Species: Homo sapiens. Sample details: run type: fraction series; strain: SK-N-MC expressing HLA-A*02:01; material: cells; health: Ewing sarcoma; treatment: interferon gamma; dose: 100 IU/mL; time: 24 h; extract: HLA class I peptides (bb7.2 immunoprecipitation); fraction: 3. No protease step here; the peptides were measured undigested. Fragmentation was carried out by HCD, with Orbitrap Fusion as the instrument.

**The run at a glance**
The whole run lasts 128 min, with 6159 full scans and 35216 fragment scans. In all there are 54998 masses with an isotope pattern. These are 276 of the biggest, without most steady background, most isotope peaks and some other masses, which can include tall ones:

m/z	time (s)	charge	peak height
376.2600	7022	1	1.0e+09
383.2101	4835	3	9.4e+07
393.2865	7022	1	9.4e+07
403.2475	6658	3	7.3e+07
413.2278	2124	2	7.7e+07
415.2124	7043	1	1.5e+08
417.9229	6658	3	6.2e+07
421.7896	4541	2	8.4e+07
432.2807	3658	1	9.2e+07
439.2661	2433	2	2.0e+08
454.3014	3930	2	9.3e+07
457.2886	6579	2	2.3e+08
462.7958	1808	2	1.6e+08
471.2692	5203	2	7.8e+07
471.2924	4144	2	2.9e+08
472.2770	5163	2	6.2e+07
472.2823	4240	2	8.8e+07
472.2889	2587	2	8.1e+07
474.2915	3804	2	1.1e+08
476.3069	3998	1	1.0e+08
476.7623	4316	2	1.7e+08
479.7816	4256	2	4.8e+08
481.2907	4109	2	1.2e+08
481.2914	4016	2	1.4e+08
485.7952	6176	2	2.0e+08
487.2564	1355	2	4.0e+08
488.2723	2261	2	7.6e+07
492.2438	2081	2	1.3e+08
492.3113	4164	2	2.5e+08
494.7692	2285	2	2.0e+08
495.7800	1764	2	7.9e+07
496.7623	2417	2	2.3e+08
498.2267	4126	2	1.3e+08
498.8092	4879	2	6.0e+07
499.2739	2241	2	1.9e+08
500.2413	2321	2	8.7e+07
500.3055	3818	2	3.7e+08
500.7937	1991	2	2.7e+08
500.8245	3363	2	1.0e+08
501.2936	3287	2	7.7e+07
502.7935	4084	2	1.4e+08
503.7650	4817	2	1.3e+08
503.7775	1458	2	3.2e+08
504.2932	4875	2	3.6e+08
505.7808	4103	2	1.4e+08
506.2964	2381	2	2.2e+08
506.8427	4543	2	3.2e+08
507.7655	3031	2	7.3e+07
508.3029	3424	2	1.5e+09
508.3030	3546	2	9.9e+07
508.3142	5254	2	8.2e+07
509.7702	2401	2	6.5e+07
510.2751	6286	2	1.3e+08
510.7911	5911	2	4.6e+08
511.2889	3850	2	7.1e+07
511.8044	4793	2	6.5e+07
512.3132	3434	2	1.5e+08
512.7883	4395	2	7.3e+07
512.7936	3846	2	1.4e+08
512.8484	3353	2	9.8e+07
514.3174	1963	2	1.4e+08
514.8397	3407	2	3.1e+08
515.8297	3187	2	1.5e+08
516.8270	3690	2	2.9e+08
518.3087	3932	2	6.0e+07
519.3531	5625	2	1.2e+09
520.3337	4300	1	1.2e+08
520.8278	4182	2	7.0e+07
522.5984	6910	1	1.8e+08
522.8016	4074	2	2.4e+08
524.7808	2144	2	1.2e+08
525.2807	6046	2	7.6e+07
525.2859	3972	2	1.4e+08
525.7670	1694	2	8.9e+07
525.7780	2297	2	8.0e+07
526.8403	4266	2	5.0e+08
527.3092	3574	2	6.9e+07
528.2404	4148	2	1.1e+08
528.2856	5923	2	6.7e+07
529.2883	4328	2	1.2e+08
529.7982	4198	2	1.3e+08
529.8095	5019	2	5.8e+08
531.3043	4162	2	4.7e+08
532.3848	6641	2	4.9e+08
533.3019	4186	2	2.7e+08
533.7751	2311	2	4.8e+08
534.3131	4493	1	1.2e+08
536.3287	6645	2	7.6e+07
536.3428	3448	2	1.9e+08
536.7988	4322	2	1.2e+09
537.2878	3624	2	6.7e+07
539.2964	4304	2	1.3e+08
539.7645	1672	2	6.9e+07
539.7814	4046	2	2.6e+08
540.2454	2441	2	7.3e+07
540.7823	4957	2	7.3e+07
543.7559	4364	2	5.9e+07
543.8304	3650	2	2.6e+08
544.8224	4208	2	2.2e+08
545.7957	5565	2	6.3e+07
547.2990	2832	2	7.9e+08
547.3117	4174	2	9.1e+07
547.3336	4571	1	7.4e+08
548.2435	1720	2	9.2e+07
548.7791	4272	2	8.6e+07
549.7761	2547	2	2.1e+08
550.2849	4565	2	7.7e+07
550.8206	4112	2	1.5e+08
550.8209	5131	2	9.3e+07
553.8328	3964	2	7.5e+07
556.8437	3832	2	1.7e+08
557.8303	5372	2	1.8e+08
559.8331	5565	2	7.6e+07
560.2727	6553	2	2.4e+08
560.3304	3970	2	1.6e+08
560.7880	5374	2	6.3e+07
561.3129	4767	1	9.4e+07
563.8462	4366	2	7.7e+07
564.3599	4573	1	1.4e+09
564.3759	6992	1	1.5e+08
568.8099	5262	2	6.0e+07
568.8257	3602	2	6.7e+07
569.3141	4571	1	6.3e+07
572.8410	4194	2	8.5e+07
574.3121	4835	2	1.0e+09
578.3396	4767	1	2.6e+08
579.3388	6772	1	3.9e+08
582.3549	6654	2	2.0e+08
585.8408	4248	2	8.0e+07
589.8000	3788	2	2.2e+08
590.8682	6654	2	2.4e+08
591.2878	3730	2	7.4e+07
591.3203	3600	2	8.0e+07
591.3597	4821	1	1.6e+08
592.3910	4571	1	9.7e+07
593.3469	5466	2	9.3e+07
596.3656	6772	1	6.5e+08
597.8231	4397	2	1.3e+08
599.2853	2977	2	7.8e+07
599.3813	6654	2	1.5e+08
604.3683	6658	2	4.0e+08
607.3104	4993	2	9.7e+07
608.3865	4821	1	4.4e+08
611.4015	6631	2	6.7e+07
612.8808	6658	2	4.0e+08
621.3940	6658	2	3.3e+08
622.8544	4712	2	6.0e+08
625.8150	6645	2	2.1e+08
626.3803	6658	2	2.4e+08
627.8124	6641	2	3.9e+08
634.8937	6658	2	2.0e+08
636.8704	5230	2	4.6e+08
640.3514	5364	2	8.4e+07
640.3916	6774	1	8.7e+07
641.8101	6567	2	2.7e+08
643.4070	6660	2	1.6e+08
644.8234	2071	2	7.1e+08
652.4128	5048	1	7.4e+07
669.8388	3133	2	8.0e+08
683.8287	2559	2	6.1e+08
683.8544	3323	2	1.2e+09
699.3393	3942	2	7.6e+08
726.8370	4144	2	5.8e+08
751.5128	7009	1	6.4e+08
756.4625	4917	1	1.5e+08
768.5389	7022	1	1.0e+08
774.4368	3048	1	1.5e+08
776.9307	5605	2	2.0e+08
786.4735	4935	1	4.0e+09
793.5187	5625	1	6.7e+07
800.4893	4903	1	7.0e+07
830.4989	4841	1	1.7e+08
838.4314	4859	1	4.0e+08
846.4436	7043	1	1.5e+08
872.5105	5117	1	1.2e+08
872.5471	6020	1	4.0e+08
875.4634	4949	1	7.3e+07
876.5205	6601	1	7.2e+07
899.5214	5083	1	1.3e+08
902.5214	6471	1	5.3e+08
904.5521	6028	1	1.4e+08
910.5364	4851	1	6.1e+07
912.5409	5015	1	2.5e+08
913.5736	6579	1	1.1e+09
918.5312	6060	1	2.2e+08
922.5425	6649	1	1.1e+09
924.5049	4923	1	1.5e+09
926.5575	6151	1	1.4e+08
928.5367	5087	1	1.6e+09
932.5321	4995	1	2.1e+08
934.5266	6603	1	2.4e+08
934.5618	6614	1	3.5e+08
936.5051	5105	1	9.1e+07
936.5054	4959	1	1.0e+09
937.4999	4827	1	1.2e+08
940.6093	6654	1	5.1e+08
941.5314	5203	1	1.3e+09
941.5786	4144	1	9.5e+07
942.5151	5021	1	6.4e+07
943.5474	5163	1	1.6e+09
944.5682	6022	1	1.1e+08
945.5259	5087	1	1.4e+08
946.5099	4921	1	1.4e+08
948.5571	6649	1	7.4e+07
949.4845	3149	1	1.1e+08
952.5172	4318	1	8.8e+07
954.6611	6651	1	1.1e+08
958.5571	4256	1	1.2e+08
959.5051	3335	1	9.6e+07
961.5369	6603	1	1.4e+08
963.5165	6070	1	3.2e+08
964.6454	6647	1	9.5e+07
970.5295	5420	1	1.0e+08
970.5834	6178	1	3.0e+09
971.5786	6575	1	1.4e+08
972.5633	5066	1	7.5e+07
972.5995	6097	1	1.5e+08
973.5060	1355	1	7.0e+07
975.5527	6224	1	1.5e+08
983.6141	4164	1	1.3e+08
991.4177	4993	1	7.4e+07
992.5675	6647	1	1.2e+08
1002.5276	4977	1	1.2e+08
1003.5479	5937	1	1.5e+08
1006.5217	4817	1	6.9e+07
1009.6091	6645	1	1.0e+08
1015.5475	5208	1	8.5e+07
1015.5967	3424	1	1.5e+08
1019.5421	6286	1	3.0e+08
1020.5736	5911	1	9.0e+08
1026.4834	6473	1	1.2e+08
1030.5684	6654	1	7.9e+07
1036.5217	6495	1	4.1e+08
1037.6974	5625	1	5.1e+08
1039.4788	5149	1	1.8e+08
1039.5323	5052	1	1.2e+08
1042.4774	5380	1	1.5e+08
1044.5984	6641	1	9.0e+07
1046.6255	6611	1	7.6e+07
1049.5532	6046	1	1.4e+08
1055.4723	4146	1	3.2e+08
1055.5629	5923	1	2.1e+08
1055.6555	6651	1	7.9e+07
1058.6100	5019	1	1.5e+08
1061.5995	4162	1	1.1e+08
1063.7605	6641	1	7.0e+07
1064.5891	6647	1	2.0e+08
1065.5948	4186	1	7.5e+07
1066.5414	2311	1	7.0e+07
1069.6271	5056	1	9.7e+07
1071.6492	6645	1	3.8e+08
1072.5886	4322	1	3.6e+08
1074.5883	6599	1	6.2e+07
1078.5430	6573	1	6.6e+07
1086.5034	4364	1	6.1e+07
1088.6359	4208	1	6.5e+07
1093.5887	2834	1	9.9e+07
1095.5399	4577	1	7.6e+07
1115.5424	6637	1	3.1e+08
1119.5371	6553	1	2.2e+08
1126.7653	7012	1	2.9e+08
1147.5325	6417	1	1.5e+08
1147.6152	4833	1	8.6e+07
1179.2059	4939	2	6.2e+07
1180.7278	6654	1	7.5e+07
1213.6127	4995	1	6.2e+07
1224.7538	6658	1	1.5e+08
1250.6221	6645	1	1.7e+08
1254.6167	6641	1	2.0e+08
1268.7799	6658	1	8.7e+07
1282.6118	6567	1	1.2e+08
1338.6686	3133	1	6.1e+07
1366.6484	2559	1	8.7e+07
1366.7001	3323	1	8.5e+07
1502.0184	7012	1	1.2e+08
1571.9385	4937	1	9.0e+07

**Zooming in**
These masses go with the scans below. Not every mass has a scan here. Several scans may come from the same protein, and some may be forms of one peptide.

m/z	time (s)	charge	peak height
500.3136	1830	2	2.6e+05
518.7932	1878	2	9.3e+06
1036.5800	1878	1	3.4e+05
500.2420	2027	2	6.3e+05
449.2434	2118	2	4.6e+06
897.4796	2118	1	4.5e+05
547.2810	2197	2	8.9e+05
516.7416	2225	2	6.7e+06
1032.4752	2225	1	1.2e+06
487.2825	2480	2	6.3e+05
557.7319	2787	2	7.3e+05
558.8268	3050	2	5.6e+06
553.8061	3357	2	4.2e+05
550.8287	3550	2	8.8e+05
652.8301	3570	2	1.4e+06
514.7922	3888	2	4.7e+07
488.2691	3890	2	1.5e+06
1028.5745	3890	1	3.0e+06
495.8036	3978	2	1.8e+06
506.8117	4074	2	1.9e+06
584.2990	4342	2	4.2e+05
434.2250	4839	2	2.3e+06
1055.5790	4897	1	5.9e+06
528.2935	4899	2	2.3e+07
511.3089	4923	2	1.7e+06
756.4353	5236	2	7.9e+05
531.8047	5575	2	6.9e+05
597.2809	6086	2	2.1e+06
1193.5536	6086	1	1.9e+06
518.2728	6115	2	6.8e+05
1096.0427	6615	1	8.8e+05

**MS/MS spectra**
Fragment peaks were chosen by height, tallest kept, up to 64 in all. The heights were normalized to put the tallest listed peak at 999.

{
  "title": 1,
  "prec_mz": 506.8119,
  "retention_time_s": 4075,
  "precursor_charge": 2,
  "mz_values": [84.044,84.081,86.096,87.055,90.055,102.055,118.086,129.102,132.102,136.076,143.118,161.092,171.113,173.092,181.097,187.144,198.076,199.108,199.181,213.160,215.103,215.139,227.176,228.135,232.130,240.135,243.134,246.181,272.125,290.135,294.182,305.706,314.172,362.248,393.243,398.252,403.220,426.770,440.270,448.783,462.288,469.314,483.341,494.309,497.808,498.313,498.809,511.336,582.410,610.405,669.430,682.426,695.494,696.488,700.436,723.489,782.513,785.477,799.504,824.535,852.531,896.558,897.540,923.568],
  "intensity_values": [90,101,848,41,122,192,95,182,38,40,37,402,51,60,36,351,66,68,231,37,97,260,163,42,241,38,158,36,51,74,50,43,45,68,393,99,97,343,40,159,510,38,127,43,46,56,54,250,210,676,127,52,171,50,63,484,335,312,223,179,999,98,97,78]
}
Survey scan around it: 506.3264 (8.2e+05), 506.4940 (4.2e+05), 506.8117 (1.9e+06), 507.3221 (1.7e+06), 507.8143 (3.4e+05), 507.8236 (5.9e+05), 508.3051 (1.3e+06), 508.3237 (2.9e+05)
Sequence: RLQLVLEAA [very high, 99%]
From: Serine/Arginine-related protein 53 (RSRC1, Q96IZ7)
Ions assigned: Imm-E-H2O = 84.044, Imm-L/I = 86.096, y1 = 90.055, Imm-E = 102.055, y2 = 161.092, int(LV) = 213.160, int(LE-CO) = 215.139, int(LE) = 243.134, y3-H2O = 272.125, y3 = 290.135, b5²⁺ = 305.706, int(LEA) = 314.172, b6²⁺ = 362.248, b3 = 398.252, y4 = 403.220, b7²⁺ = 426.770, b8²⁺ = 462.288, a4 = 483.341, b4-NH3 = 494.309, precursor-H2O²⁺ = 497.808, precursor-H2O²⁺ M+1 = 498.313, b4 = 511.336, a5 = 582.410, b5 = 610.405, a6 = 695.494, b6 = 723.489, a7 = 824.535, b7 = 852.531, b8 = 923.568

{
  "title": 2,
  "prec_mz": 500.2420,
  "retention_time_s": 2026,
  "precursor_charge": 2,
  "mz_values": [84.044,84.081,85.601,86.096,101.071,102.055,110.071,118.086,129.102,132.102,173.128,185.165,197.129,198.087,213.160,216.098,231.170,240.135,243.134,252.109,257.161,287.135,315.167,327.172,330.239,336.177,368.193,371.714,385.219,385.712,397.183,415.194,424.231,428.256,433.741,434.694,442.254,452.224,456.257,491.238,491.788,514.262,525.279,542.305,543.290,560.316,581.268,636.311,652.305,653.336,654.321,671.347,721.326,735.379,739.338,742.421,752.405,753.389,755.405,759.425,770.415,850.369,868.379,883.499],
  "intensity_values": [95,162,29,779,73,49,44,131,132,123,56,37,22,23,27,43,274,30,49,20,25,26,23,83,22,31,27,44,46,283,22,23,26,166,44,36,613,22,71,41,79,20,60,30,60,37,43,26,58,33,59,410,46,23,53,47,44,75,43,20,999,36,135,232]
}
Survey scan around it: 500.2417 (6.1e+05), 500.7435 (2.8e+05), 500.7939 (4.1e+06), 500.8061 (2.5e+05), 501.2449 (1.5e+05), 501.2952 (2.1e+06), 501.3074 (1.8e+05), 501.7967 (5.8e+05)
Sequence: SLNHEASEL [moderate, 80%]; NHVTEASEL [very low, 15%]
Another sequence also explains some of the peaks.
From: Zinc finger and BTB domain-containing protein 44 (ZBTB44, Q8NCP5), if the peptide is right
Ions assigned, taking the likeliest candidate: Imm-E-H2O = 84.044, Imm-L/I = 86.096, Imm-E = 102.055, Imm-H = 110.071, y1 = 132.102, a2 = 173.128, y2-H2O = 243.134, b3 = 315.167, a4 = 424.231, b8²⁺ = 434.694, b4 = 452.224, precursor-H2O²⁺ = 491.238, b5 = 581.268, b6 = 652.305, b7-H2O = 721.326, b7 = 739.338, b8-H2O = 850.369, b8 = 868.379
Apparently also in the isolation window: KQQASQVLV, 2+, precursor 500.79. Ions: y1 = 118.086, y2 = 231.170, b2 = 257.161, y3 = 330.239, b3 = 385.219, b4 = 456.257, b5 = 543.290, b6 = 671.347, b7 = 770.415, b8 = 883.499

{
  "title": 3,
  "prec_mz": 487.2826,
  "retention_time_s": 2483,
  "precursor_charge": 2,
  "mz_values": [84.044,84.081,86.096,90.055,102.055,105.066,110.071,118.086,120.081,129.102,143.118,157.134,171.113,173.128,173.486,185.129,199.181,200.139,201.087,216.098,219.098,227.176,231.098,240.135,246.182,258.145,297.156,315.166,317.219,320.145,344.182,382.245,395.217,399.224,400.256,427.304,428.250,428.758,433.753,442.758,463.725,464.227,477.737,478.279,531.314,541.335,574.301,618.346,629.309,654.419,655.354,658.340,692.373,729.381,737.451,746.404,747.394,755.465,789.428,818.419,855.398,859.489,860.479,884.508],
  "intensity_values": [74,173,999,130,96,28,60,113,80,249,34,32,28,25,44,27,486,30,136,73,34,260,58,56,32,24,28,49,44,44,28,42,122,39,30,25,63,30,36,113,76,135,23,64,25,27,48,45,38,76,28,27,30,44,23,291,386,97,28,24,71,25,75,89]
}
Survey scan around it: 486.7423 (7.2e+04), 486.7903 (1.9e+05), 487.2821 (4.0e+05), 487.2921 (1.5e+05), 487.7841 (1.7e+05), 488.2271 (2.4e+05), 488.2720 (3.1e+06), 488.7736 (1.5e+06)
Sequence: LLEKGITEA [very high, 99%]
From: Lysine-specific demethylase 5C (KDM5C, P41229)
Ions assigned: Imm-E-H2O = 84.044, Imm-K-NH3 = 84.081, Imm-L/I = 86.096, y1 = 90.055, Imm-E = 102.055, int(GI-CO) = 143.118, int(GI) = 171.113, a2 = 199.181, y2-H2O = 201.087, y2 = 219.098, b2 = 227.176, int(TE) = 231.098, int(EK-H2O) = 240.135, int(EK) = 258.145, int(EKG-H2O) = 297.156, int(EKG) = 315.166, y3 = 320.145, int(ITE) = 344.182, int(KGIT) = 400.256, int(LEKG) = 428.250, b8-H2O²⁺ = 433.753, b8²⁺ = 442.758, precursor-H2O²⁺ = 478.279, b5 = 541.335, y6 = 618.346, b6 = 654.419, y7-H2O = 729.381, b7-H2O = 737.451, y7 = 747.394, b7 = 755.465, y8 = 860.479, b8 = 884.508

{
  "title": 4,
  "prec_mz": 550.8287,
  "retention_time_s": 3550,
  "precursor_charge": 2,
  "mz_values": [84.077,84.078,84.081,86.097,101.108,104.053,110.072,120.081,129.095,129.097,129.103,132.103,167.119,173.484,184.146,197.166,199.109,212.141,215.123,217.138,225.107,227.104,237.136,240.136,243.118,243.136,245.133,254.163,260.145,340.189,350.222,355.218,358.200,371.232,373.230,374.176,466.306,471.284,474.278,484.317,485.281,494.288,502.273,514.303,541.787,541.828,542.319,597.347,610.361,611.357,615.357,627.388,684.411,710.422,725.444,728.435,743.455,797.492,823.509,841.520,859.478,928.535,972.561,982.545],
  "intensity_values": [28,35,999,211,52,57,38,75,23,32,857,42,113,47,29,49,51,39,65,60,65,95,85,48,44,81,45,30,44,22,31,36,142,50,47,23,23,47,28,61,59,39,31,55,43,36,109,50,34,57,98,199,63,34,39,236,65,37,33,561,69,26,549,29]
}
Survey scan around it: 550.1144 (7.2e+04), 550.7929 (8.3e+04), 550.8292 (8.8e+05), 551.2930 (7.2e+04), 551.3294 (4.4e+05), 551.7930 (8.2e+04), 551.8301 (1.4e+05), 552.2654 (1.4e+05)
Sequence: KMLTPRIEL [very high, 99%]
From: Protein mono-ADP-ribosyltransferase PARP9 (PARP9, Q8IXQ6)
Ions assigned: Imm-K-NH3 = 84.081, Imm-L/I = 86.097, a1 = 101.108, Imm-M = 104.053, y1 = 132.103, b2-NH3 = 243.118, y2-H2O = 243.136, b2 = 260.145, b3-H2O = 355.218, b3 = 373.230, b4 = 474.278, b8²⁺ = 485.281, precursor-H2O²⁺ = 541.828, precursor-NH3²⁺ = 542.319, y5-NH3 = 610.361, y5 = 627.388, y6-H2O = 710.422, y6 = 728.435, y7-H2O = 823.509, y7 = 841.520, y8 = 972.561
Apparently also in the isolation window: KMLEKLPEL, 2+, precursor 550.82. Ions: y3 = 358.200, y4 = 471.284, b4 = 502.273, b6 = 743.455

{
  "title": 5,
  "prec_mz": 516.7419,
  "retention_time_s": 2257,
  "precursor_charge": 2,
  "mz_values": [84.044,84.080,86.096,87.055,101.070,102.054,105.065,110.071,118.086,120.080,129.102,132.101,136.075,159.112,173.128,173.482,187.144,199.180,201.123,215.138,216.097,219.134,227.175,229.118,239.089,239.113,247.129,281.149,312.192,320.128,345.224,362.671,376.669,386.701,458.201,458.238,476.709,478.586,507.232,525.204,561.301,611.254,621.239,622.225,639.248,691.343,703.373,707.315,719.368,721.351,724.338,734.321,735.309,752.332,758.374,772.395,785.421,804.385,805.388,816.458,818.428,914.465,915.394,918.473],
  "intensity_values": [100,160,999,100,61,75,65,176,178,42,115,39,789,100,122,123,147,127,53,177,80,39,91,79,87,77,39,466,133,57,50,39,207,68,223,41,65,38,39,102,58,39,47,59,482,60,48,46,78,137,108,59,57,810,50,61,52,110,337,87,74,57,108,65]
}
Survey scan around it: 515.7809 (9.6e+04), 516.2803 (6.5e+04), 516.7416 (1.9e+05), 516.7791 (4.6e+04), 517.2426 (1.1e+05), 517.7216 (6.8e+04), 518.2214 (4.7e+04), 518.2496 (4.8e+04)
Sequence: HTDGNNIYV [very high, 99%]
From: Zinc finger protein 800 (ZNF800, Q2TB10)
Ions assigned: Imm-L/I = 86.096, Imm-N = 87.055, Imm-H = 110.071, y1 = 118.086, Imm-Y = 136.075, b2 = 239.113, y2 = 281.149, b6²⁺ = 320.128, b7²⁺ = 376.669, b8²⁺ = 458.201, b5 = 525.204, a6 = 611.254, b6-H2O = 621.239, b6-NH3 = 622.225, b6 = 639.248, a7 = 724.338, b7-H2O = 734.321, b7-NH3 = 735.309, b7 = 752.332, b8 = 915.394

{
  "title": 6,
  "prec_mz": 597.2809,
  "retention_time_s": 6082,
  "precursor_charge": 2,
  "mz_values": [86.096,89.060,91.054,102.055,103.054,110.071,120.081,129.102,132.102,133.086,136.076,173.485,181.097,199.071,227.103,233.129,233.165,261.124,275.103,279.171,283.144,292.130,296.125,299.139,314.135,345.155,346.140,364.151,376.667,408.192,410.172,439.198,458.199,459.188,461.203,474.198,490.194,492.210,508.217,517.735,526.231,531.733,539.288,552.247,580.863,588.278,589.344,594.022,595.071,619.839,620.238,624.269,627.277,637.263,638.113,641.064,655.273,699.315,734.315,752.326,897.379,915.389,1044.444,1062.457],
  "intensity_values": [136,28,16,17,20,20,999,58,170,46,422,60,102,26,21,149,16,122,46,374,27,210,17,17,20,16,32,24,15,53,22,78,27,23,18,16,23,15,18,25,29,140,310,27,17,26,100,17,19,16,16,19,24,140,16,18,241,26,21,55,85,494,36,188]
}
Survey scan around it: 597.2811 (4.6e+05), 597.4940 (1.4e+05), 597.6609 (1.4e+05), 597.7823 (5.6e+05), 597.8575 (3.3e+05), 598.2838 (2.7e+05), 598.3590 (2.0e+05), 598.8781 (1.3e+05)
Sequence: YQFSEPYFL [very high, 99%]
From: Sterile alpha motif domain-containing protein 9 (SAMD9, Q5K651)
Ions assigned: Imm-L/I = 86.096, Imm-E = 102.055, Imm-F = 120.081, y1 = 132.102, Imm-Y = 136.076, int(EP) = 227.103, int(PY-CO) = 233.129, int(PY) = 261.124, b2-NH3 = 275.103, y2 = 279.171, b2 = 292.130, int(SEP-H2O) = 296.125, int(SEP) = 314.135, int(FSE-H2O) = 346.140, int(FSE) = 364.151, int(PYF) = 408.192, b3 = 439.198, int(FSEP) = 461.203, int(QFSE) = 492.210, b4-H2O = 508.217, b4 = 526.231, y4 = 539.288, precursor-H2O²⁺ = 588.278, a5 = 627.277, b5-H2O = 637.263, b5 = 655.273, b6-H2O = 734.315, b6 = 752.326, b7-H2O = 897.379, b7 = 915.389, b8-H2O = 1044.444, b8 = 1062.457

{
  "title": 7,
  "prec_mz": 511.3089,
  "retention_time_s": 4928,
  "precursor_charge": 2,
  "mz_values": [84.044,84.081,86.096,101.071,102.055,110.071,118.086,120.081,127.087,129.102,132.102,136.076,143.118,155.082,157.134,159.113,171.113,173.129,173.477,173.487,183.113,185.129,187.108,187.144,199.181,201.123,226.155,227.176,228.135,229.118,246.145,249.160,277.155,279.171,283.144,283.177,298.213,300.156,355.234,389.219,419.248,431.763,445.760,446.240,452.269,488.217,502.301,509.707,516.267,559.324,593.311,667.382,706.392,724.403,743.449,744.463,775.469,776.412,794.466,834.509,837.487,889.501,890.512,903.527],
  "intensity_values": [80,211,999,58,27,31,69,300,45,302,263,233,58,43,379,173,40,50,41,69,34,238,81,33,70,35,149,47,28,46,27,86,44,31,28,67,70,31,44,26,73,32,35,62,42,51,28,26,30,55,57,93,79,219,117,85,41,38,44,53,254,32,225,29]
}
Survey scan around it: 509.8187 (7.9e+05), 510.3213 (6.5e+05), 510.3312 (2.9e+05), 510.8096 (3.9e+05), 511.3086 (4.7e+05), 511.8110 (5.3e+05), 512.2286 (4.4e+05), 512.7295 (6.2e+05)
Sequence: ALLGPKYFL [very high, 99%]
From: Cortactin-binding protein 2 (CTTNBP2, Q8WZ74)
Ions assigned: Imm-K-NH3 = 84.081, Imm-L/I = 86.096, Imm-F = 120.081, int(GP-CO) = 127.087, y1 = 132.102, Imm-Y = 136.076, int(LG-CO) = 143.118, int(GP) = 155.082, a2 = 157.134, int(LG) = 171.113, b2 = 185.129, int(LL-CO) = 199.181, int(PK) = 226.155, int(LL) = 227.176, y4-NH3²⁺ = 277.155, y2 = 279.171, int(GPK) = 283.177, b3 = 298.213, b4 = 355.234, int(PKY) = 389.219, y7²⁺ = 419.248, b8²⁺ = 445.760, int(GPKY) = 446.240, precursor-H2O²⁺ = 502.301, y5 = 667.382, y6 = 724.403, b7 = 743.449, y7 = 837.487, b8 = 890.512

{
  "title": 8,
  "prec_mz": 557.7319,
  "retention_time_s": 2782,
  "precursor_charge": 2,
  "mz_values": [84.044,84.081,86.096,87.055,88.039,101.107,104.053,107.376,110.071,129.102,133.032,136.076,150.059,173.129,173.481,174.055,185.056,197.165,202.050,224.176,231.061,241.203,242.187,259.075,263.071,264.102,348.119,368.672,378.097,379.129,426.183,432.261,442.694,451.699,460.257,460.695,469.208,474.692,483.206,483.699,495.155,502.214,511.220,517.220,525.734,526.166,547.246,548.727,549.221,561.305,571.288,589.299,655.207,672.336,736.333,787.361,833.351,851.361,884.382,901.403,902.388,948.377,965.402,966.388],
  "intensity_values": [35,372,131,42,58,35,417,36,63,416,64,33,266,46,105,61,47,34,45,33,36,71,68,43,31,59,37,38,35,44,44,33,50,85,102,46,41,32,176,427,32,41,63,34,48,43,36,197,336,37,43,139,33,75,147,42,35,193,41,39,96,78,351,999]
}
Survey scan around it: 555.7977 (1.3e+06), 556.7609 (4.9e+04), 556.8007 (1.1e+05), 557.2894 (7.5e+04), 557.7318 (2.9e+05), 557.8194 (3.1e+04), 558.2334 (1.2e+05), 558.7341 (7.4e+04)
Sequence: unassigned

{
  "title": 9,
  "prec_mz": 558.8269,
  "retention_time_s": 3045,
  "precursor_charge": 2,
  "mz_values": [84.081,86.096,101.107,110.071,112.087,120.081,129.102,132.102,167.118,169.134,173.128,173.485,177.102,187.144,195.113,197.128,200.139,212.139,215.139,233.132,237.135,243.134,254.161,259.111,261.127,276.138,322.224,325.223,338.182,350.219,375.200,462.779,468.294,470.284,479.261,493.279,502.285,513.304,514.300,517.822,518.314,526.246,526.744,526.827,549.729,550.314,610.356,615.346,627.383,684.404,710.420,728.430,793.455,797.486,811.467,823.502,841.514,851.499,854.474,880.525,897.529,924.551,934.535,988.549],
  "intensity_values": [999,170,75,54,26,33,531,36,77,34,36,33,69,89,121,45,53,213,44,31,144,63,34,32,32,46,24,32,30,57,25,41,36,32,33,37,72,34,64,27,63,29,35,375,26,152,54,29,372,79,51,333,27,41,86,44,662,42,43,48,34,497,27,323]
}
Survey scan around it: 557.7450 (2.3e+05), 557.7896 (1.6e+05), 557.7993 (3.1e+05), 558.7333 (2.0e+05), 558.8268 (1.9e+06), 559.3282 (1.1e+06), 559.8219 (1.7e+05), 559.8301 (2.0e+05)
Against scan 4, the neutral mass is about 16.00 Da heavier. The peaks in common include scan 4's y1, y5, y6 and y7. Moved by the same mass, divided by the ion's charge: that scan's b2 to 276.138, b8²⁺ to 493.279, y8 to 988.549.
Sequence: KM[+15.9949]LTPRIEL [very high, 99%]
From: Protein mono-ADP-ribosyltransferase PARP9 (PARP9, Q8IXQ6)
Ions assigned: Imm-K-NH3 = 84.081, Imm-L/I = 86.096, a1 = 101.107, Imm-R-NH3 = 112.087, y1 = 132.102, b2-CH4SO = 212.139, y2-H2O = 243.134, b2-NH3 = 259.111, b2 = 276.138, b3-CH4SO = 325.223, int(LTPR) = 468.294, b8²⁺ = 493.279, y4-NH3 = 513.304, precursor-CH4SO²⁺ = 526.827, precursor-NH3²⁺ = 550.314, y5-NH3 = 610.356, y5 = 627.383, y6-H2O = 710.420, y6 = 728.430, y7-H2O = 823.502, y7 = 841.514, y8-CH4SO = 924.551, y8 = 988.549

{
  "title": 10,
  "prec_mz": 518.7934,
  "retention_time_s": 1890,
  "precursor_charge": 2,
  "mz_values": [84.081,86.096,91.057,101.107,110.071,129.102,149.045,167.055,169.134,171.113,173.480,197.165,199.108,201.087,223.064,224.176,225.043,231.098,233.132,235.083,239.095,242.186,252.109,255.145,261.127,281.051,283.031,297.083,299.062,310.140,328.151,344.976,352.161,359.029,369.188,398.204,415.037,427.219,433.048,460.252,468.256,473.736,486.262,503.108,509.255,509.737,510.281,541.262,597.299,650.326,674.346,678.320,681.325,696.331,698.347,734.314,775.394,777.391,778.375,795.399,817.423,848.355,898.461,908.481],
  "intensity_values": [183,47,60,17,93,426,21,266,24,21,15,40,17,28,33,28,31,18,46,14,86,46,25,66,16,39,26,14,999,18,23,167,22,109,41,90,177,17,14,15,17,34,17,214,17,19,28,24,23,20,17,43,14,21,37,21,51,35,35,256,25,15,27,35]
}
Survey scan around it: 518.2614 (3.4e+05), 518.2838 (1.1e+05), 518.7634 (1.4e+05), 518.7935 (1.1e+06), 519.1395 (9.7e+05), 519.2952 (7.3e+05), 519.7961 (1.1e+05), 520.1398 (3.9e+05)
Sequence: KLPTEVNHV [very high, 99%]
From: Msx2-interacting protein (SPEN, Q96T58)
Ions assigned: Imm-K-NH3 = 84.081, Imm-L/I = 86.096, a1 = 101.107, Imm-H = 110.071, b2-H2O = 224.176, b2 = 242.186, y2 = 255.145, int(PTE-H2O) = 310.140, int(PTE) = 328.151, y3-NH3 = 352.161, y3 = 369.188, y7²⁺ = 398.204, int(PTEV) = 427.219, b8²⁺ = 460.252, y4 = 468.256, precursor-NH3²⁺ = 510.281, int(PTEVN) = 541.262, y5 = 597.299, int(PTEVNH) = 678.320, y6-NH3 = 681.325, y6 = 698.347, y7-H2O = 777.391, y7-NH3 = 778.375, y7 = 795.399, y8 = 908.481

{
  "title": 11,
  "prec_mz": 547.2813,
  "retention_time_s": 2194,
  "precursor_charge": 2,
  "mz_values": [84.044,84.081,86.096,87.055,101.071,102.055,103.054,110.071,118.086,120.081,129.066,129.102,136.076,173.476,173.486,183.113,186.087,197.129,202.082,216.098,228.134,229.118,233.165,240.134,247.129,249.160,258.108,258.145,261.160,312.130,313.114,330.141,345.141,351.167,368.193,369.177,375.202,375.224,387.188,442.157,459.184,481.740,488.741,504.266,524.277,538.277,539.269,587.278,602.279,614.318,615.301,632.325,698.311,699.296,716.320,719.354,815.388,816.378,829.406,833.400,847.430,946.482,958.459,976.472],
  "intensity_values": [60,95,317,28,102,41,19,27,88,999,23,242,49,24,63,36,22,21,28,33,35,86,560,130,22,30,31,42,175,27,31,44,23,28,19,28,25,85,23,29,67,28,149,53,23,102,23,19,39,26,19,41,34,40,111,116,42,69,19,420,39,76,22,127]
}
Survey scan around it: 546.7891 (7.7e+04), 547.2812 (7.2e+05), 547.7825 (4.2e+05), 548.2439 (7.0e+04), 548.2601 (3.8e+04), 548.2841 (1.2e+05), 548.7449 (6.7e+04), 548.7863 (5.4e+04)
Sequence: FLNSQEKEV [very high, 99%]
From: Testis-specific Y-encoded-like protein 5 (TSPYL5, Q86VY4)
Ions assigned: Imm-E-H2O = 84.044, Imm-K-NH3 = 84.081, Imm-L/I = 86.096, Imm-N = 87.055, Imm-Q = 101.071, Imm-E = 102.055, y1 = 118.086, Imm-F = 120.081, int(NS) = 202.082, int(SQ) = 216.098, int(LN) = 228.134, y2-H2O = 229.118, a2 = 233.165, int(EK-H2O) = 240.134, y2 = 247.129, int(QE) = 258.108, int(EK) = 258.145, b2 = 261.160, int(NSQ-H2O) = 312.130, int(NSQ) = 330.141, int(SQE) = 345.141, int(EKE-H2O) = 369.177, b3 = 375.202, y3 = 375.224, int(EKE) = 387.188, int(NSQE) = 459.184, b8²⁺ = 488.741, y4 = 504.266, precursor-H2O²⁺ = 538.277, y5-H2O = 614.318, y5-NH3 = 615.301, y5 = 632.325, y6 = 719.354, y7-H2O = 815.388, y7-NH3 = 816.378, y7 = 833.400, b7 = 847.430, y8 = 946.482, b8-H2O = 958.459, b8 = 976.472

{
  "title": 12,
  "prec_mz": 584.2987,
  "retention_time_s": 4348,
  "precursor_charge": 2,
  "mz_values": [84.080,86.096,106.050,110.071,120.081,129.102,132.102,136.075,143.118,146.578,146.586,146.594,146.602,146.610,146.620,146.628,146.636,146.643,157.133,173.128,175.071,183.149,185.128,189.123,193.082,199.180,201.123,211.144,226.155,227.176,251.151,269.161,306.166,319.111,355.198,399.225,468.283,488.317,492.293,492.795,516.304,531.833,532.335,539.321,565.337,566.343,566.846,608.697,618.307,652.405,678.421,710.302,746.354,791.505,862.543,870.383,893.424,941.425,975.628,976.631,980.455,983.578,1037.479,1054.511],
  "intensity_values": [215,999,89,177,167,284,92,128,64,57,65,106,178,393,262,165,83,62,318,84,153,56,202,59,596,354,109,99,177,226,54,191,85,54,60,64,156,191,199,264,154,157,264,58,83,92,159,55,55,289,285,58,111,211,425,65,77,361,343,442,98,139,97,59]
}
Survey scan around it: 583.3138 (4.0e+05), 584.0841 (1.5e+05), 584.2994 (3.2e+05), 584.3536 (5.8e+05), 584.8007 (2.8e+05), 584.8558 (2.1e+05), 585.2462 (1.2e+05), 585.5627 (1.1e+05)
Sequence: LLAEDDELHL [very high, 99%]
From: 3-keto-steroid reductase/17-beta-hydroxysteroid dehydrogenase 7 (HSD17B7, P56937)
Ions assigned: Imm-L/I = 86.096, Imm-H = 110.071, y1 = 132.102, a2 = 199.180, b2 = 227.176, y2-H2O = 251.151, y2 = 269.161, y7 = 870.383, y8 = 941.425, y9 = 1054.511
Apparently also in the isolation window: RLMETDFSGL, 2+, precursor 584.79. Ions: y2 = 189.123, b6 = 746.354, b7 = 893.424, b8 = 980.455, b9 = 1037.479

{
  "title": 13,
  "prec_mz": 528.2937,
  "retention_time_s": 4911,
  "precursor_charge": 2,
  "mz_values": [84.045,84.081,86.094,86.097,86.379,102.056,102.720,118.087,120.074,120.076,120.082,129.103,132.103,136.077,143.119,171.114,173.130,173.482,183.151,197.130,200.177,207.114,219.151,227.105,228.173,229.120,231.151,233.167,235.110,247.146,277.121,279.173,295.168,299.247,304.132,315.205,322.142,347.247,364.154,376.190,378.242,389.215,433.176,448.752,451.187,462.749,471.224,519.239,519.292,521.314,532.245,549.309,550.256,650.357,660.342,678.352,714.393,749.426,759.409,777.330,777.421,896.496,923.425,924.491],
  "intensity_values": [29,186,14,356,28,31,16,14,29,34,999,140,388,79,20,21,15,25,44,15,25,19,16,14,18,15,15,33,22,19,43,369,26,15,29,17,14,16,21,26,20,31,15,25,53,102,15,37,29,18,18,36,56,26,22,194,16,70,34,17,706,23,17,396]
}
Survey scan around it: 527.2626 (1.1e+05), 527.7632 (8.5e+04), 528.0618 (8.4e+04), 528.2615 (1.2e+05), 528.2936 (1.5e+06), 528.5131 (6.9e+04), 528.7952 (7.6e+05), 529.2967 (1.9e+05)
Sequence: KVSSFEVFL [very high, 99%]
From: Doublecortin domain-containing protein 2 (DCDC2, Q9UHG0)
Ions assigned: Imm-E-H2O = 84.045, Imm-K-NH3 = 84.081, Imm-L/I = 86.097, Imm-E = 102.056, Imm-F = 120.082, y1 = 132.103, a2 = 200.177, int(SF-CO) = 207.114, int(VF-CO) = 219.151, b2 = 228.173, int(EV) = 229.120, int(SF) = 235.110, int(VF) = 247.146, int(FE) = 277.121, y2 = 279.173, int(SSF-H2O) = 304.132, b3 = 315.205, int(SSF) = 322.142, int(SFE) = 364.154, int(FEV) = 376.190, y3 = 378.242, b7²⁺ = 389.215, int(SSFE) = 451.187, b8²⁺ = 462.749, precursor-H2O²⁺ = 519.292, a5 = 521.314, b5 = 549.309, a6 = 650.357, b6-H2O = 660.342, b6 = 678.352, a7 = 749.426, b7-H2O = 759.409, b7 = 777.421, a8 = 896.496, b8 = 924.491

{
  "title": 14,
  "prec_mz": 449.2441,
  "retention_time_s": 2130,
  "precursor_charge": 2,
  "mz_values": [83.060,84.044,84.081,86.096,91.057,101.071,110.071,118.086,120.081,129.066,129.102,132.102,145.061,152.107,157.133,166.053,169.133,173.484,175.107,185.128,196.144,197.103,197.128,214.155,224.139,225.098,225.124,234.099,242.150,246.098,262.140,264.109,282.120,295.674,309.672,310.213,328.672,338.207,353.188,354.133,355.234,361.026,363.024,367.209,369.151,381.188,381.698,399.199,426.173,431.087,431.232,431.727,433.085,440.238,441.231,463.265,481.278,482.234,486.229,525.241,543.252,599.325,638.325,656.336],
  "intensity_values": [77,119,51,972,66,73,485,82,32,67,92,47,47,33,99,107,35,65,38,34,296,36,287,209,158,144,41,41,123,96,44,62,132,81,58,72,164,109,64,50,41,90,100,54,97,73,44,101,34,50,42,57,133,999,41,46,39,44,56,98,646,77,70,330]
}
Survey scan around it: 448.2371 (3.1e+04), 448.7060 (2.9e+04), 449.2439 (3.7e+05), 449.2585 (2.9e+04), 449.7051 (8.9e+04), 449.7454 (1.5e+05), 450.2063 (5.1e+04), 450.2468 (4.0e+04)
Sequence: QLIGSHSGV [very high, 99%]
From: S-adenosyl-L-methionine-dependent tRNA 4-demethylwyosine synthase TYW1 (TYW1, Q9NV66)
Ions assigned: Imm-Q-NH3 = 84.044, Imm-L/I = 86.096, a1 = 101.071, Imm-H = 110.071, y1 = 118.086, int(GS) = 145.061, y2 = 175.107, int(SH-CO) = 197.103, a2 = 214.155, b2-H2O = 224.139, int(SH) = 225.098, b2-NH3 = 225.124, b2 = 242.150, y3 = 262.140, int(GSH-H2O) = 264.109, int(GSH) = 282.120, b6-H2O²⁺ = 309.672, y7²⁺ = 328.672, b3-NH3 = 338.207, b7-H2O²⁺ = 353.188, b3 = 355.234, int(GSHS) = 369.151, y4-H2O = 381.188, b8-H2O²⁺ = 381.698, y4 = 399.199, precursor-H2O²⁺ = 440.238, b5-H2O = 481.278, y5 = 486.229, y6-H2O = 525.241, y6 = 543.252, y7-H2O = 638.325, y7 = 656.336

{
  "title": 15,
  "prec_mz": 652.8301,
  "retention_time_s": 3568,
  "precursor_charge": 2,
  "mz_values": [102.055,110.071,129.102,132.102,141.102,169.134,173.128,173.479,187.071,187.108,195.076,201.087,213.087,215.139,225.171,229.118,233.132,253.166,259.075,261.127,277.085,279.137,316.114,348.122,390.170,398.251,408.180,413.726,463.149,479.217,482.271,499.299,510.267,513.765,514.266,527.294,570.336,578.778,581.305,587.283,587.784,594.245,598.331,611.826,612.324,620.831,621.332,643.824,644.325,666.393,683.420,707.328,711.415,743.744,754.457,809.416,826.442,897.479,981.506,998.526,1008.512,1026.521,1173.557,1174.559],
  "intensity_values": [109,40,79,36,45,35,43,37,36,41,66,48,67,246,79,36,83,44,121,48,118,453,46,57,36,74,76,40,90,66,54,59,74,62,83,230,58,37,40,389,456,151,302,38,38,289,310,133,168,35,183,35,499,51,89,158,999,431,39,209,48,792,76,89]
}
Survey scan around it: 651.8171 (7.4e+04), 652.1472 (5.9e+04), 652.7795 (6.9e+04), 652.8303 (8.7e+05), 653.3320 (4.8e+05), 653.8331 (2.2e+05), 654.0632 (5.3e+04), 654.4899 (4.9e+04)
Sequence: RLQEALDAEM[+15.9949]L [very high, 99%]
From: Heterogeneous nuclear ribonucleoprotein U-like protein 2 (HNRNPUL2, Q1KMD3)
Ions assigned: Imm-E = 102.055, y1 = 132.102, int(DA) = 187.071, int(EA) = 201.087, y2-CH4SO = 215.139, int(LD) = 229.118, b2-NH3 = 253.166, int(EM[+15.9949]-H2O) = 259.075, y2-H2O = 261.127, int(EM[+15.9949]) = 277.085, y2 = 279.137, int(DAE) = 316.114, int(AEM[+15.9949]) = 348.122, y3-H2O = 390.170, b3 = 398.251, y3 = 408.180, b7²⁺ = 413.726, int(DAEM[+15.9949]) = 463.149, y4 = 479.217, a4 = 499.299, b4-NH3 = 510.267, b9²⁺ = 513.765, b4 = 527.294, a5 = 570.336, b5-NH3 = 581.305, b10²⁺ = 587.283, b10²⁺ M+1 = 587.784, y5 = 594.245, b5 = 598.331, precursor-CH4SO²⁺ = 620.831, precursor-CH4SO²⁺ M+1 = 621.332, precursor-H2O²⁺ = 643.824, precursor-H2O²⁺ M+1 = 644.325, a6 = 683.420, y6 = 707.328, b6 = 711.415, b7-NH3 = 809.416, b7 = 826.442, b8 = 897.479, a9 = 998.526, b9-H2O = 1008.512, b9 = 1026.521, b10 = 1173.557, b10 M+1 = 1174.559

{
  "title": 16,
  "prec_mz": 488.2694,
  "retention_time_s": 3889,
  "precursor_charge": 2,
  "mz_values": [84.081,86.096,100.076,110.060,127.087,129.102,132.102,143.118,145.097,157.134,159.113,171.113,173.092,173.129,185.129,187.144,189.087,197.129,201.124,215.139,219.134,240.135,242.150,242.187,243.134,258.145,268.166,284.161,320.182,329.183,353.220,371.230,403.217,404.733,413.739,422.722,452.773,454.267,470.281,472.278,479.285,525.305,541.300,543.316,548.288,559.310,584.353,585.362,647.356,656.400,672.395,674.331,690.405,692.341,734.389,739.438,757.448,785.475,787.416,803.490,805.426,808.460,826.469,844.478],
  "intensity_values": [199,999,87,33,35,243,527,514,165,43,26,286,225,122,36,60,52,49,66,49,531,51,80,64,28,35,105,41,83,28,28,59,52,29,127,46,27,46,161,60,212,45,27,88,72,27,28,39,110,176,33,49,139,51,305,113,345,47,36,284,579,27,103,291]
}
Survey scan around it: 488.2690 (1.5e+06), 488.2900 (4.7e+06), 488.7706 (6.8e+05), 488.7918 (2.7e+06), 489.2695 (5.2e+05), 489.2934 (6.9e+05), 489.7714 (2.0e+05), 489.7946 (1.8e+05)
Sequence: GLASVRMEL [very high, 99%]
From: DmX-like protein 1 (DMXL1, Q9Y485) (or a close relative)
Ions assigned: Imm-L/I = 86.096, y1 = 132.102, a2 = 143.118, int(LA-CO) = 157.134, b2 = 171.113, int(LA) = 185.129, int(ASV-H2O) = 240.135, b3 = 242.150, y2-H2O = 243.134, int(ASV) = 258.145, b4 = 329.183, int(LASV) = 371.230, y7²⁺ = 403.217, b8²⁺ = 422.722, y4 = 548.288, b6 = 584.353, y5 = 647.356, y6 = 734.389, y7-H2O = 787.416, y7 = 805.426
Apparently also in the isolation window: ATLKELTSL, 2+, precursor 488.29. Ions: b2 = 173.092, y2 = 219.134, y3 = 320.182, b5 = 543.316, b6 = 656.400, y6 = 690.405, b7 = 757.448, y7 = 803.490, b8 = 844.478

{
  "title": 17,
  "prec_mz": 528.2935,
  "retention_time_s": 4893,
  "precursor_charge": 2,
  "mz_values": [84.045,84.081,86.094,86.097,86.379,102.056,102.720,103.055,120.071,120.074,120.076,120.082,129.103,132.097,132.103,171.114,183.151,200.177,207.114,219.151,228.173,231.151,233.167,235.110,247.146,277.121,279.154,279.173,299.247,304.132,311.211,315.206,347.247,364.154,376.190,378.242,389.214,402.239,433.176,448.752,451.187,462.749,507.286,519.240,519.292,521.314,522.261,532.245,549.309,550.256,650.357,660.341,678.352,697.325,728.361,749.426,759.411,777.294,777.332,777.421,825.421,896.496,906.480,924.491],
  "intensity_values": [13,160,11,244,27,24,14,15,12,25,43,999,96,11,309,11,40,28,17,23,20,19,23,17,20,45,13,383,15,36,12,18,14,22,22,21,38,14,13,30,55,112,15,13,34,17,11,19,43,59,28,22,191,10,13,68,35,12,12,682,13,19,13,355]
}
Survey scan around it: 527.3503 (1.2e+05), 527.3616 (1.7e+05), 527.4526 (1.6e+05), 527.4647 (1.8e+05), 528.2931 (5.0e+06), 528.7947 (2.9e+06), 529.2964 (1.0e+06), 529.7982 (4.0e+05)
The same precursor as scan 13 and at about the same time. Recurring here: scan 13's b6, b7, b7²⁺, b8, b8²⁺, y1, y2 and y3.
Sequence: KVSSFEVFL [very high, 99%]
From: Doublecortin domain-containing protein 2 (DCDC2, Q9UHG0)
Ions assigned: Imm-E-H2O = 84.045, Imm-K-NH3 = 84.081, Imm-L/I = 86.097, Imm-E = 102.056, Imm-F = 120.082, y1 = 132.103, a2 = 200.177, int(SF-CO) = 207.114, int(VF-CO) = 219.151, b2 = 228.173, int(SF) = 235.110, int(VF) = 247.146, int(FE) = 277.121, y2 = 279.173, b3 = 315.206, int(SFE) = 364.154, int(FEV) = 376.190, y3 = 378.242, b7²⁺ = 389.214, b4 = 402.239, int(SSFE) = 451.187, b8²⁺ = 462.749, y4 = 507.286, precursor-H2O²⁺ = 519.292, a5 = 521.314, b5 = 549.309, a6 = 650.357, b6-H2O = 660.341, b6 = 678.352, a7 = 749.426, b7-H2O = 759.411, b7 = 777.421, a8 = 896.496, b8-H2O = 906.480, b8 = 924.491

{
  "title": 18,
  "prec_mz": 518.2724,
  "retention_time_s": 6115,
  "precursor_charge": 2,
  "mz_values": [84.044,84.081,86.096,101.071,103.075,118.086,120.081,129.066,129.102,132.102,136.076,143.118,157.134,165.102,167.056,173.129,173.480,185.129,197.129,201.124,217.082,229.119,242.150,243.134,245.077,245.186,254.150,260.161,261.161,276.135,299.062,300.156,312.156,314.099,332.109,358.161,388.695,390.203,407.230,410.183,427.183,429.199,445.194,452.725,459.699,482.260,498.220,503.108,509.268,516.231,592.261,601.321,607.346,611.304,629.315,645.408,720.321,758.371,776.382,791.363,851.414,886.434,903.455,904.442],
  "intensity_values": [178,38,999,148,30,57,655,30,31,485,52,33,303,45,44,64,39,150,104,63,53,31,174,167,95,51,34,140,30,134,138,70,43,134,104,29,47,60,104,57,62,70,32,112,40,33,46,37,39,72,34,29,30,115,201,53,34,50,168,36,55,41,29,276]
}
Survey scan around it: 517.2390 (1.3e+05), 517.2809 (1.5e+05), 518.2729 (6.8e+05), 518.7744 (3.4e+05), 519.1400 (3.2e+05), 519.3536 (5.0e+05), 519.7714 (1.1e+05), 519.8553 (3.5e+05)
Sequence: EIDSALQFI [high, 85%]; something else [very low, 15%]
Ions assigned: Imm-E-H2O = 84.044, Imm-L/I = 86.096, Imm-Q = 101.071, Imm-F = 120.081, y1 = 132.102, int(AL-CO) = 157.134, int(AL) = 185.129, int(ID-CO) = 201.124, int(ID) = 229.119, int(LQ) = 242.150, b2 = 243.134, y2-H2O = 261.161, int(QF) = 276.135, b3 = 358.161, y3-NH3 = 390.203, y3 = 407.230, b4-H2O = 427.183, b4 = 445.194, b5-H2O = 498.220, precursor-H2O²⁺ = 509.268, b5 = 516.231, a6 = 601.321, b6-H2O = 611.304, b6 = 629.315, y7-NH3 = 776.382, b8-H2O = 886.434, b8 = 904.442

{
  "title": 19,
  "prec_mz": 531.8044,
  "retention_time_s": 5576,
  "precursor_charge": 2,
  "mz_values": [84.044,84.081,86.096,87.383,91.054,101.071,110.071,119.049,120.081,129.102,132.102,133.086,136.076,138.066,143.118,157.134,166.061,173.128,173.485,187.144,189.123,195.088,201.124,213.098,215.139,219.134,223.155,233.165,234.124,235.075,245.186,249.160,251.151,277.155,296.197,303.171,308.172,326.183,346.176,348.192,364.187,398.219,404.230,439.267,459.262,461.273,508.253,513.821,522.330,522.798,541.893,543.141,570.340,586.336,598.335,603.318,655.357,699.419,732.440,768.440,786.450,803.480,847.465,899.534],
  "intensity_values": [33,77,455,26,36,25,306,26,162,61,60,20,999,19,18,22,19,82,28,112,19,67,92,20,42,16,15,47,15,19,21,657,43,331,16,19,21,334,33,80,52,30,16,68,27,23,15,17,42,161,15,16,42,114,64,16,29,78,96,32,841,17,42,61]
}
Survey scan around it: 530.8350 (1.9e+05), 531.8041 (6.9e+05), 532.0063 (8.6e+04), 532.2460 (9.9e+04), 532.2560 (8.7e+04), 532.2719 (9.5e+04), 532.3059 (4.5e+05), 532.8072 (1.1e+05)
Sequence: YLSLFIHGL [very high, 99%]
From: DmX-like protein 1 (DMXL1, Q9Y485)
Ions assigned: Imm-L/I = 86.096, Imm-H = 110.071, Imm-F = 120.081, y1 = 132.102, Imm-Y = 136.076, int(LS-CO) = 173.128, y2 = 189.123, int(HG) = 195.088, int(LS) = 201.124, int(IH-CO) = 223.155, a2 = 249.160, int(IH) = 251.151, b2 = 277.155, y3-H2O = 308.172, y3 = 326.183, b3-H2O = 346.176, int(SLF) = 348.192, b3 = 364.187, int(FIH) = 398.219, y4 = 439.267, b4-H2O = 459.262, int(LSLF) = 461.273, precursor-H2O²⁺ = 522.798, y5 = 586.336, y6 = 699.419, y7-H2O = 768.440, y7 = 786.450, y8 = 899.534

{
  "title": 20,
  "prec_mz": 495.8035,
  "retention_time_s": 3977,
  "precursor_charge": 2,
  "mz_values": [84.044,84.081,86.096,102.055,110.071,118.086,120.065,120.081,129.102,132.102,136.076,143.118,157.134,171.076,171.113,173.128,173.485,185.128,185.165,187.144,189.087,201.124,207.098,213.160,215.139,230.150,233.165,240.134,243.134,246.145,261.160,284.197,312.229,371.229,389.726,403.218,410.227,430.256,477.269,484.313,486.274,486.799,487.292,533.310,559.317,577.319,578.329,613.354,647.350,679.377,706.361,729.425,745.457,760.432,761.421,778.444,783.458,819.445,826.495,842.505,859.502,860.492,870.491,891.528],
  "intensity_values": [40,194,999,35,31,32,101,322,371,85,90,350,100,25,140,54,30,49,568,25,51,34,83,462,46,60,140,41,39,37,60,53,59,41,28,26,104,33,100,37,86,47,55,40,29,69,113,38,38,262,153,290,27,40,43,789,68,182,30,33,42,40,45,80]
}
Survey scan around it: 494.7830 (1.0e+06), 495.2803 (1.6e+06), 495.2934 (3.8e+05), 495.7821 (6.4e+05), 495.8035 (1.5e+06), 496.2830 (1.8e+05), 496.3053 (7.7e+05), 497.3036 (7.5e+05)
Sequence: VLVTKGFNL [very high, 99%]
From: Protein mono-ADP-ribosyltransferase PARP9 (PARP9, Q8IXQ6)
Ions assigned: Imm-K-NH3 = 84.081, Imm-L/I = 86.096, Imm-F = 120.081, y1 = 132.102, int(VT-CO) = 173.128, a2 = 185.165, int(VT) = 201.124, b2 = 213.160, int(TK) = 230.150, y2 = 246.145, b3 = 312.229, y7²⁺ = 389.726, b8²⁺ = 430.256, precursor-H2O²⁺ = 486.799, precursor-NH3²⁺ = 487.292, y5 = 578.329, y6 = 679.377, b7 = 745.457, y7-H2O = 760.432, y7-NH3 = 761.421, y7 = 778.444, b8 = 859.502, y8 = 891.528
Apparently also in the isolation window: GLLEKLEST, 2+, precursor 495.28. Ions: y1 = 120.065, b2 = 171.113, y2 = 207.098, b3 = 284.197, y5 = 577.319, y6 = 706.361, b7 = 783.458, y7 = 819.445, b8 = 870.491

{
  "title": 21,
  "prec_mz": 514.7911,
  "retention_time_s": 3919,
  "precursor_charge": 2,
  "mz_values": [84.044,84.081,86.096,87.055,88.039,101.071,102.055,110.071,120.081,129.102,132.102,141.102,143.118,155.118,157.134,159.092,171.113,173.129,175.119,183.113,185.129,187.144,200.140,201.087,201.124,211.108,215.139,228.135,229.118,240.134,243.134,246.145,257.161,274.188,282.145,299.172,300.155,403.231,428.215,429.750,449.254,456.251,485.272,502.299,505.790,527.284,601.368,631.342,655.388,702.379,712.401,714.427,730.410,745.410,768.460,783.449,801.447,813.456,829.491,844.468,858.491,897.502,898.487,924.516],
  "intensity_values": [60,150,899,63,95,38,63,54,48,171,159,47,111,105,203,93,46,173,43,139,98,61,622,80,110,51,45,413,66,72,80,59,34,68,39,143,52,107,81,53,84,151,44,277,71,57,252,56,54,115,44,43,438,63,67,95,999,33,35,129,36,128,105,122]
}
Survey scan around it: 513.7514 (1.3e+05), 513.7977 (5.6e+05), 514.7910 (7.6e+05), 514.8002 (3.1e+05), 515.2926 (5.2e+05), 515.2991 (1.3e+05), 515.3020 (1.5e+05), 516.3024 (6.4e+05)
Sequence: NLAEVVERV [very high, 99%]
From: F-box only protein 22 (FBXO22, Q8NEZ5)
Ions assigned: Imm-E-H2O = 84.044, Imm-L/I = 86.096, a1 = 87.055, Imm-E = 102.055, int(LA-CO) = 157.134, int(LA) = 185.129, a2 = 200.140, int(AE) = 201.087, int(EV-CO) = 201.124, b2-NH3 = 211.108, b2 = 228.135, int(EV) = 229.118, y2-NH3 = 257.161, y2 = 274.188, b3-NH3 = 282.145, b3 = 299.172, int(AEV) = 300.155, y3 = 403.231, b4 = 428.215, y8-NH3²⁺ = 449.254, b8²⁺ = 456.251, y4-NH3 = 485.272, y4 = 502.299, precursor-H2O²⁺ = 505.790, b5 = 527.284, y5 = 601.368, y6-H2O = 712.401, y6 = 730.410, y7 = 801.447, y8-NH3 = 897.502

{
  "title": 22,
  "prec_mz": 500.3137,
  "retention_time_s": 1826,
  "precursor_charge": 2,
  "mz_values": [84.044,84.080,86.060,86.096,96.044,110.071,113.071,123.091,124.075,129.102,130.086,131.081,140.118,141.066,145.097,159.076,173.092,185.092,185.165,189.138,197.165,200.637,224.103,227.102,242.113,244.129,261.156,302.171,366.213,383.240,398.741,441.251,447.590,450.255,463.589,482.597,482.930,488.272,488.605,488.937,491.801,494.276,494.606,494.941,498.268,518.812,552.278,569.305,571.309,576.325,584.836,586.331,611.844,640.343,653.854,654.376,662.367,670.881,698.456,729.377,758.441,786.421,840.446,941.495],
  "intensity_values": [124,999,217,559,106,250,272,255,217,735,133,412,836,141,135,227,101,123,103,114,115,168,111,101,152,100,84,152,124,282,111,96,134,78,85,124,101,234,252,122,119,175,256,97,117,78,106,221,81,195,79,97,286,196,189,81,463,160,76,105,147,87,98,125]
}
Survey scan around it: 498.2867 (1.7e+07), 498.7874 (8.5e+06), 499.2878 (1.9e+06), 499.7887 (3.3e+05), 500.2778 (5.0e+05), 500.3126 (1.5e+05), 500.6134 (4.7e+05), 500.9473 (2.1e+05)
Sequence: KISKIQPSV [moderate, 80%]; something else [very low, 20%]
From: SCL-interrupting locus protein (STIL, Q15468), if the peptide is right
Ions assigned: Imm-Q-NH3 = 84.044, Imm-K-NH3 = 84.080, Imm-L/I = 86.096, y3 = 302.171, precursor-NH3²⁺ = 491.801, y6-NH3 = 654.376, b6 = 698.456, y7 = 758.441

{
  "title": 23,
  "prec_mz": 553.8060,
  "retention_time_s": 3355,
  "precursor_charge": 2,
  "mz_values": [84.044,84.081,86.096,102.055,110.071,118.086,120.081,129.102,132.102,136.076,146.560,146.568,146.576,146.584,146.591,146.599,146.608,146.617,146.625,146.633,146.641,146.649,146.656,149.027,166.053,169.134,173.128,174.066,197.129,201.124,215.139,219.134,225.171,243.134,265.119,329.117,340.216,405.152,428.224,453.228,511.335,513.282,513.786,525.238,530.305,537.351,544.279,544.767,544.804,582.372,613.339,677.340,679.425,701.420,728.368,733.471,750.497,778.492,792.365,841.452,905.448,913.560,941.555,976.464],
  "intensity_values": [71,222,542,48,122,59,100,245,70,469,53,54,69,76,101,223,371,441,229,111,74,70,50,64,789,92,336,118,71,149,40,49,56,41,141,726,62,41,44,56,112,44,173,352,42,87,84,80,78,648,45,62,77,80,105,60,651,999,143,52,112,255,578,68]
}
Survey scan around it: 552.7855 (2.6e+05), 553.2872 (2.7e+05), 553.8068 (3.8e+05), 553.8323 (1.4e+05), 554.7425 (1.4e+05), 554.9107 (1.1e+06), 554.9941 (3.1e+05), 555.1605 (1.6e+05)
Sequence: unidentified

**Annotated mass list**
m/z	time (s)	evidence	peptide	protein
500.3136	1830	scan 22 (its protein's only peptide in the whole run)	KISKIQPSV (uncertain)	STIL, if the peptide is right (rests on one peptide)
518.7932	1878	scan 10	KLPTEVNHV	SPEN
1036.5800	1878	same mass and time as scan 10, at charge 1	KLPTEVNHV	SPEN
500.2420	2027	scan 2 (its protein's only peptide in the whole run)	SLNHEASEL (uncertain)	ZBTB44, if the peptide is right (rests on one peptide)
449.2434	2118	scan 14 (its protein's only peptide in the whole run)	QLIGSHSGV	TYW1 (rests on one peptide)
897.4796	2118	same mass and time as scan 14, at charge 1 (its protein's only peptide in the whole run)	QLIGSHSGV	TYW1 (rests on one peptide)
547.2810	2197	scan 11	FLNSQEKEV	TSPYL5
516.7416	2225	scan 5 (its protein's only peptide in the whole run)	HTDGNNIYV	ZNF800 (rests on one peptide)
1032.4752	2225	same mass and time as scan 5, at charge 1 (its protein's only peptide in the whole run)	HTDGNNIYV	ZNF800 (rests on one peptide)
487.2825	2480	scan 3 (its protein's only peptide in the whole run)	LLEKGITEA	KDM5C (rests on one peptide)
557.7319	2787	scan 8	unassigned	-
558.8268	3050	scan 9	KM[+15.9949]LTPRIEL	PARP9
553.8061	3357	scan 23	unassigned	-
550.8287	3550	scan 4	KMLTPRIEL	PARP9
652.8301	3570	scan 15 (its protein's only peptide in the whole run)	RLQEALDAEM[+15.9949]L	HNRNPUL2 (rests on one peptide)
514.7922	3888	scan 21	NLAEVVERV	FBXO22
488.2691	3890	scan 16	GLASVRMEL	DMXL1 (or a close relative)
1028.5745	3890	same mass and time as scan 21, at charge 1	NLAEVVERV	FBXO22
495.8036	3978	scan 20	VLVTKGFNL	PARP9
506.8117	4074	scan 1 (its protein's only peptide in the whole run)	RLQLVLEAA	RSRC1 (rests on one peptide)
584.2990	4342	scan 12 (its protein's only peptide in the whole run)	LLAEDDELHL	HSD17B7 (rests on one peptide)
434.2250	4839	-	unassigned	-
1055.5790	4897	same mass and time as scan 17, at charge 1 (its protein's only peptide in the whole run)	KVSSFEVFL	DCDC2 (rests on one peptide)
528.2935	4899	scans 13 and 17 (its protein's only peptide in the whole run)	KVSSFEVFL	DCDC2 (rests on one peptide)
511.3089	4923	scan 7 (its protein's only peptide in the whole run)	ALLGPKYFL	CTTNBP2 (rests on one peptide)
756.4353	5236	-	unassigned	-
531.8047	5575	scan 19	YLSLFIHGL	DMXL1
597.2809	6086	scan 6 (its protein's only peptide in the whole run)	YQFSEPYFL	SAMD9 (rests on one peptide)
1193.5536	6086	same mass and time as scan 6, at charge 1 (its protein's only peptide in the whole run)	YQFSEPYFL	SAMD9 (rests on one peptide)
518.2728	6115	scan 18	EIDSALQFI	-
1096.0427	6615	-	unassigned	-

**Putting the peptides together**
- Scans 4, 9 and 20: 2 peptides of Protein mono-ADP-ribosyltransferase PARP9 (PARP9, Q8IXQ6). These scans cover residues 112-120 and 378-386 of its 854 residues.
- Scans 16 and 19: 2 peptides of DmX-like protein 1 (DMXL1, Q9Y485). These scans cover residues 2146-2154 and 2327-2335 of its 3027 residues. 1 of the peptides could also come from a close relative.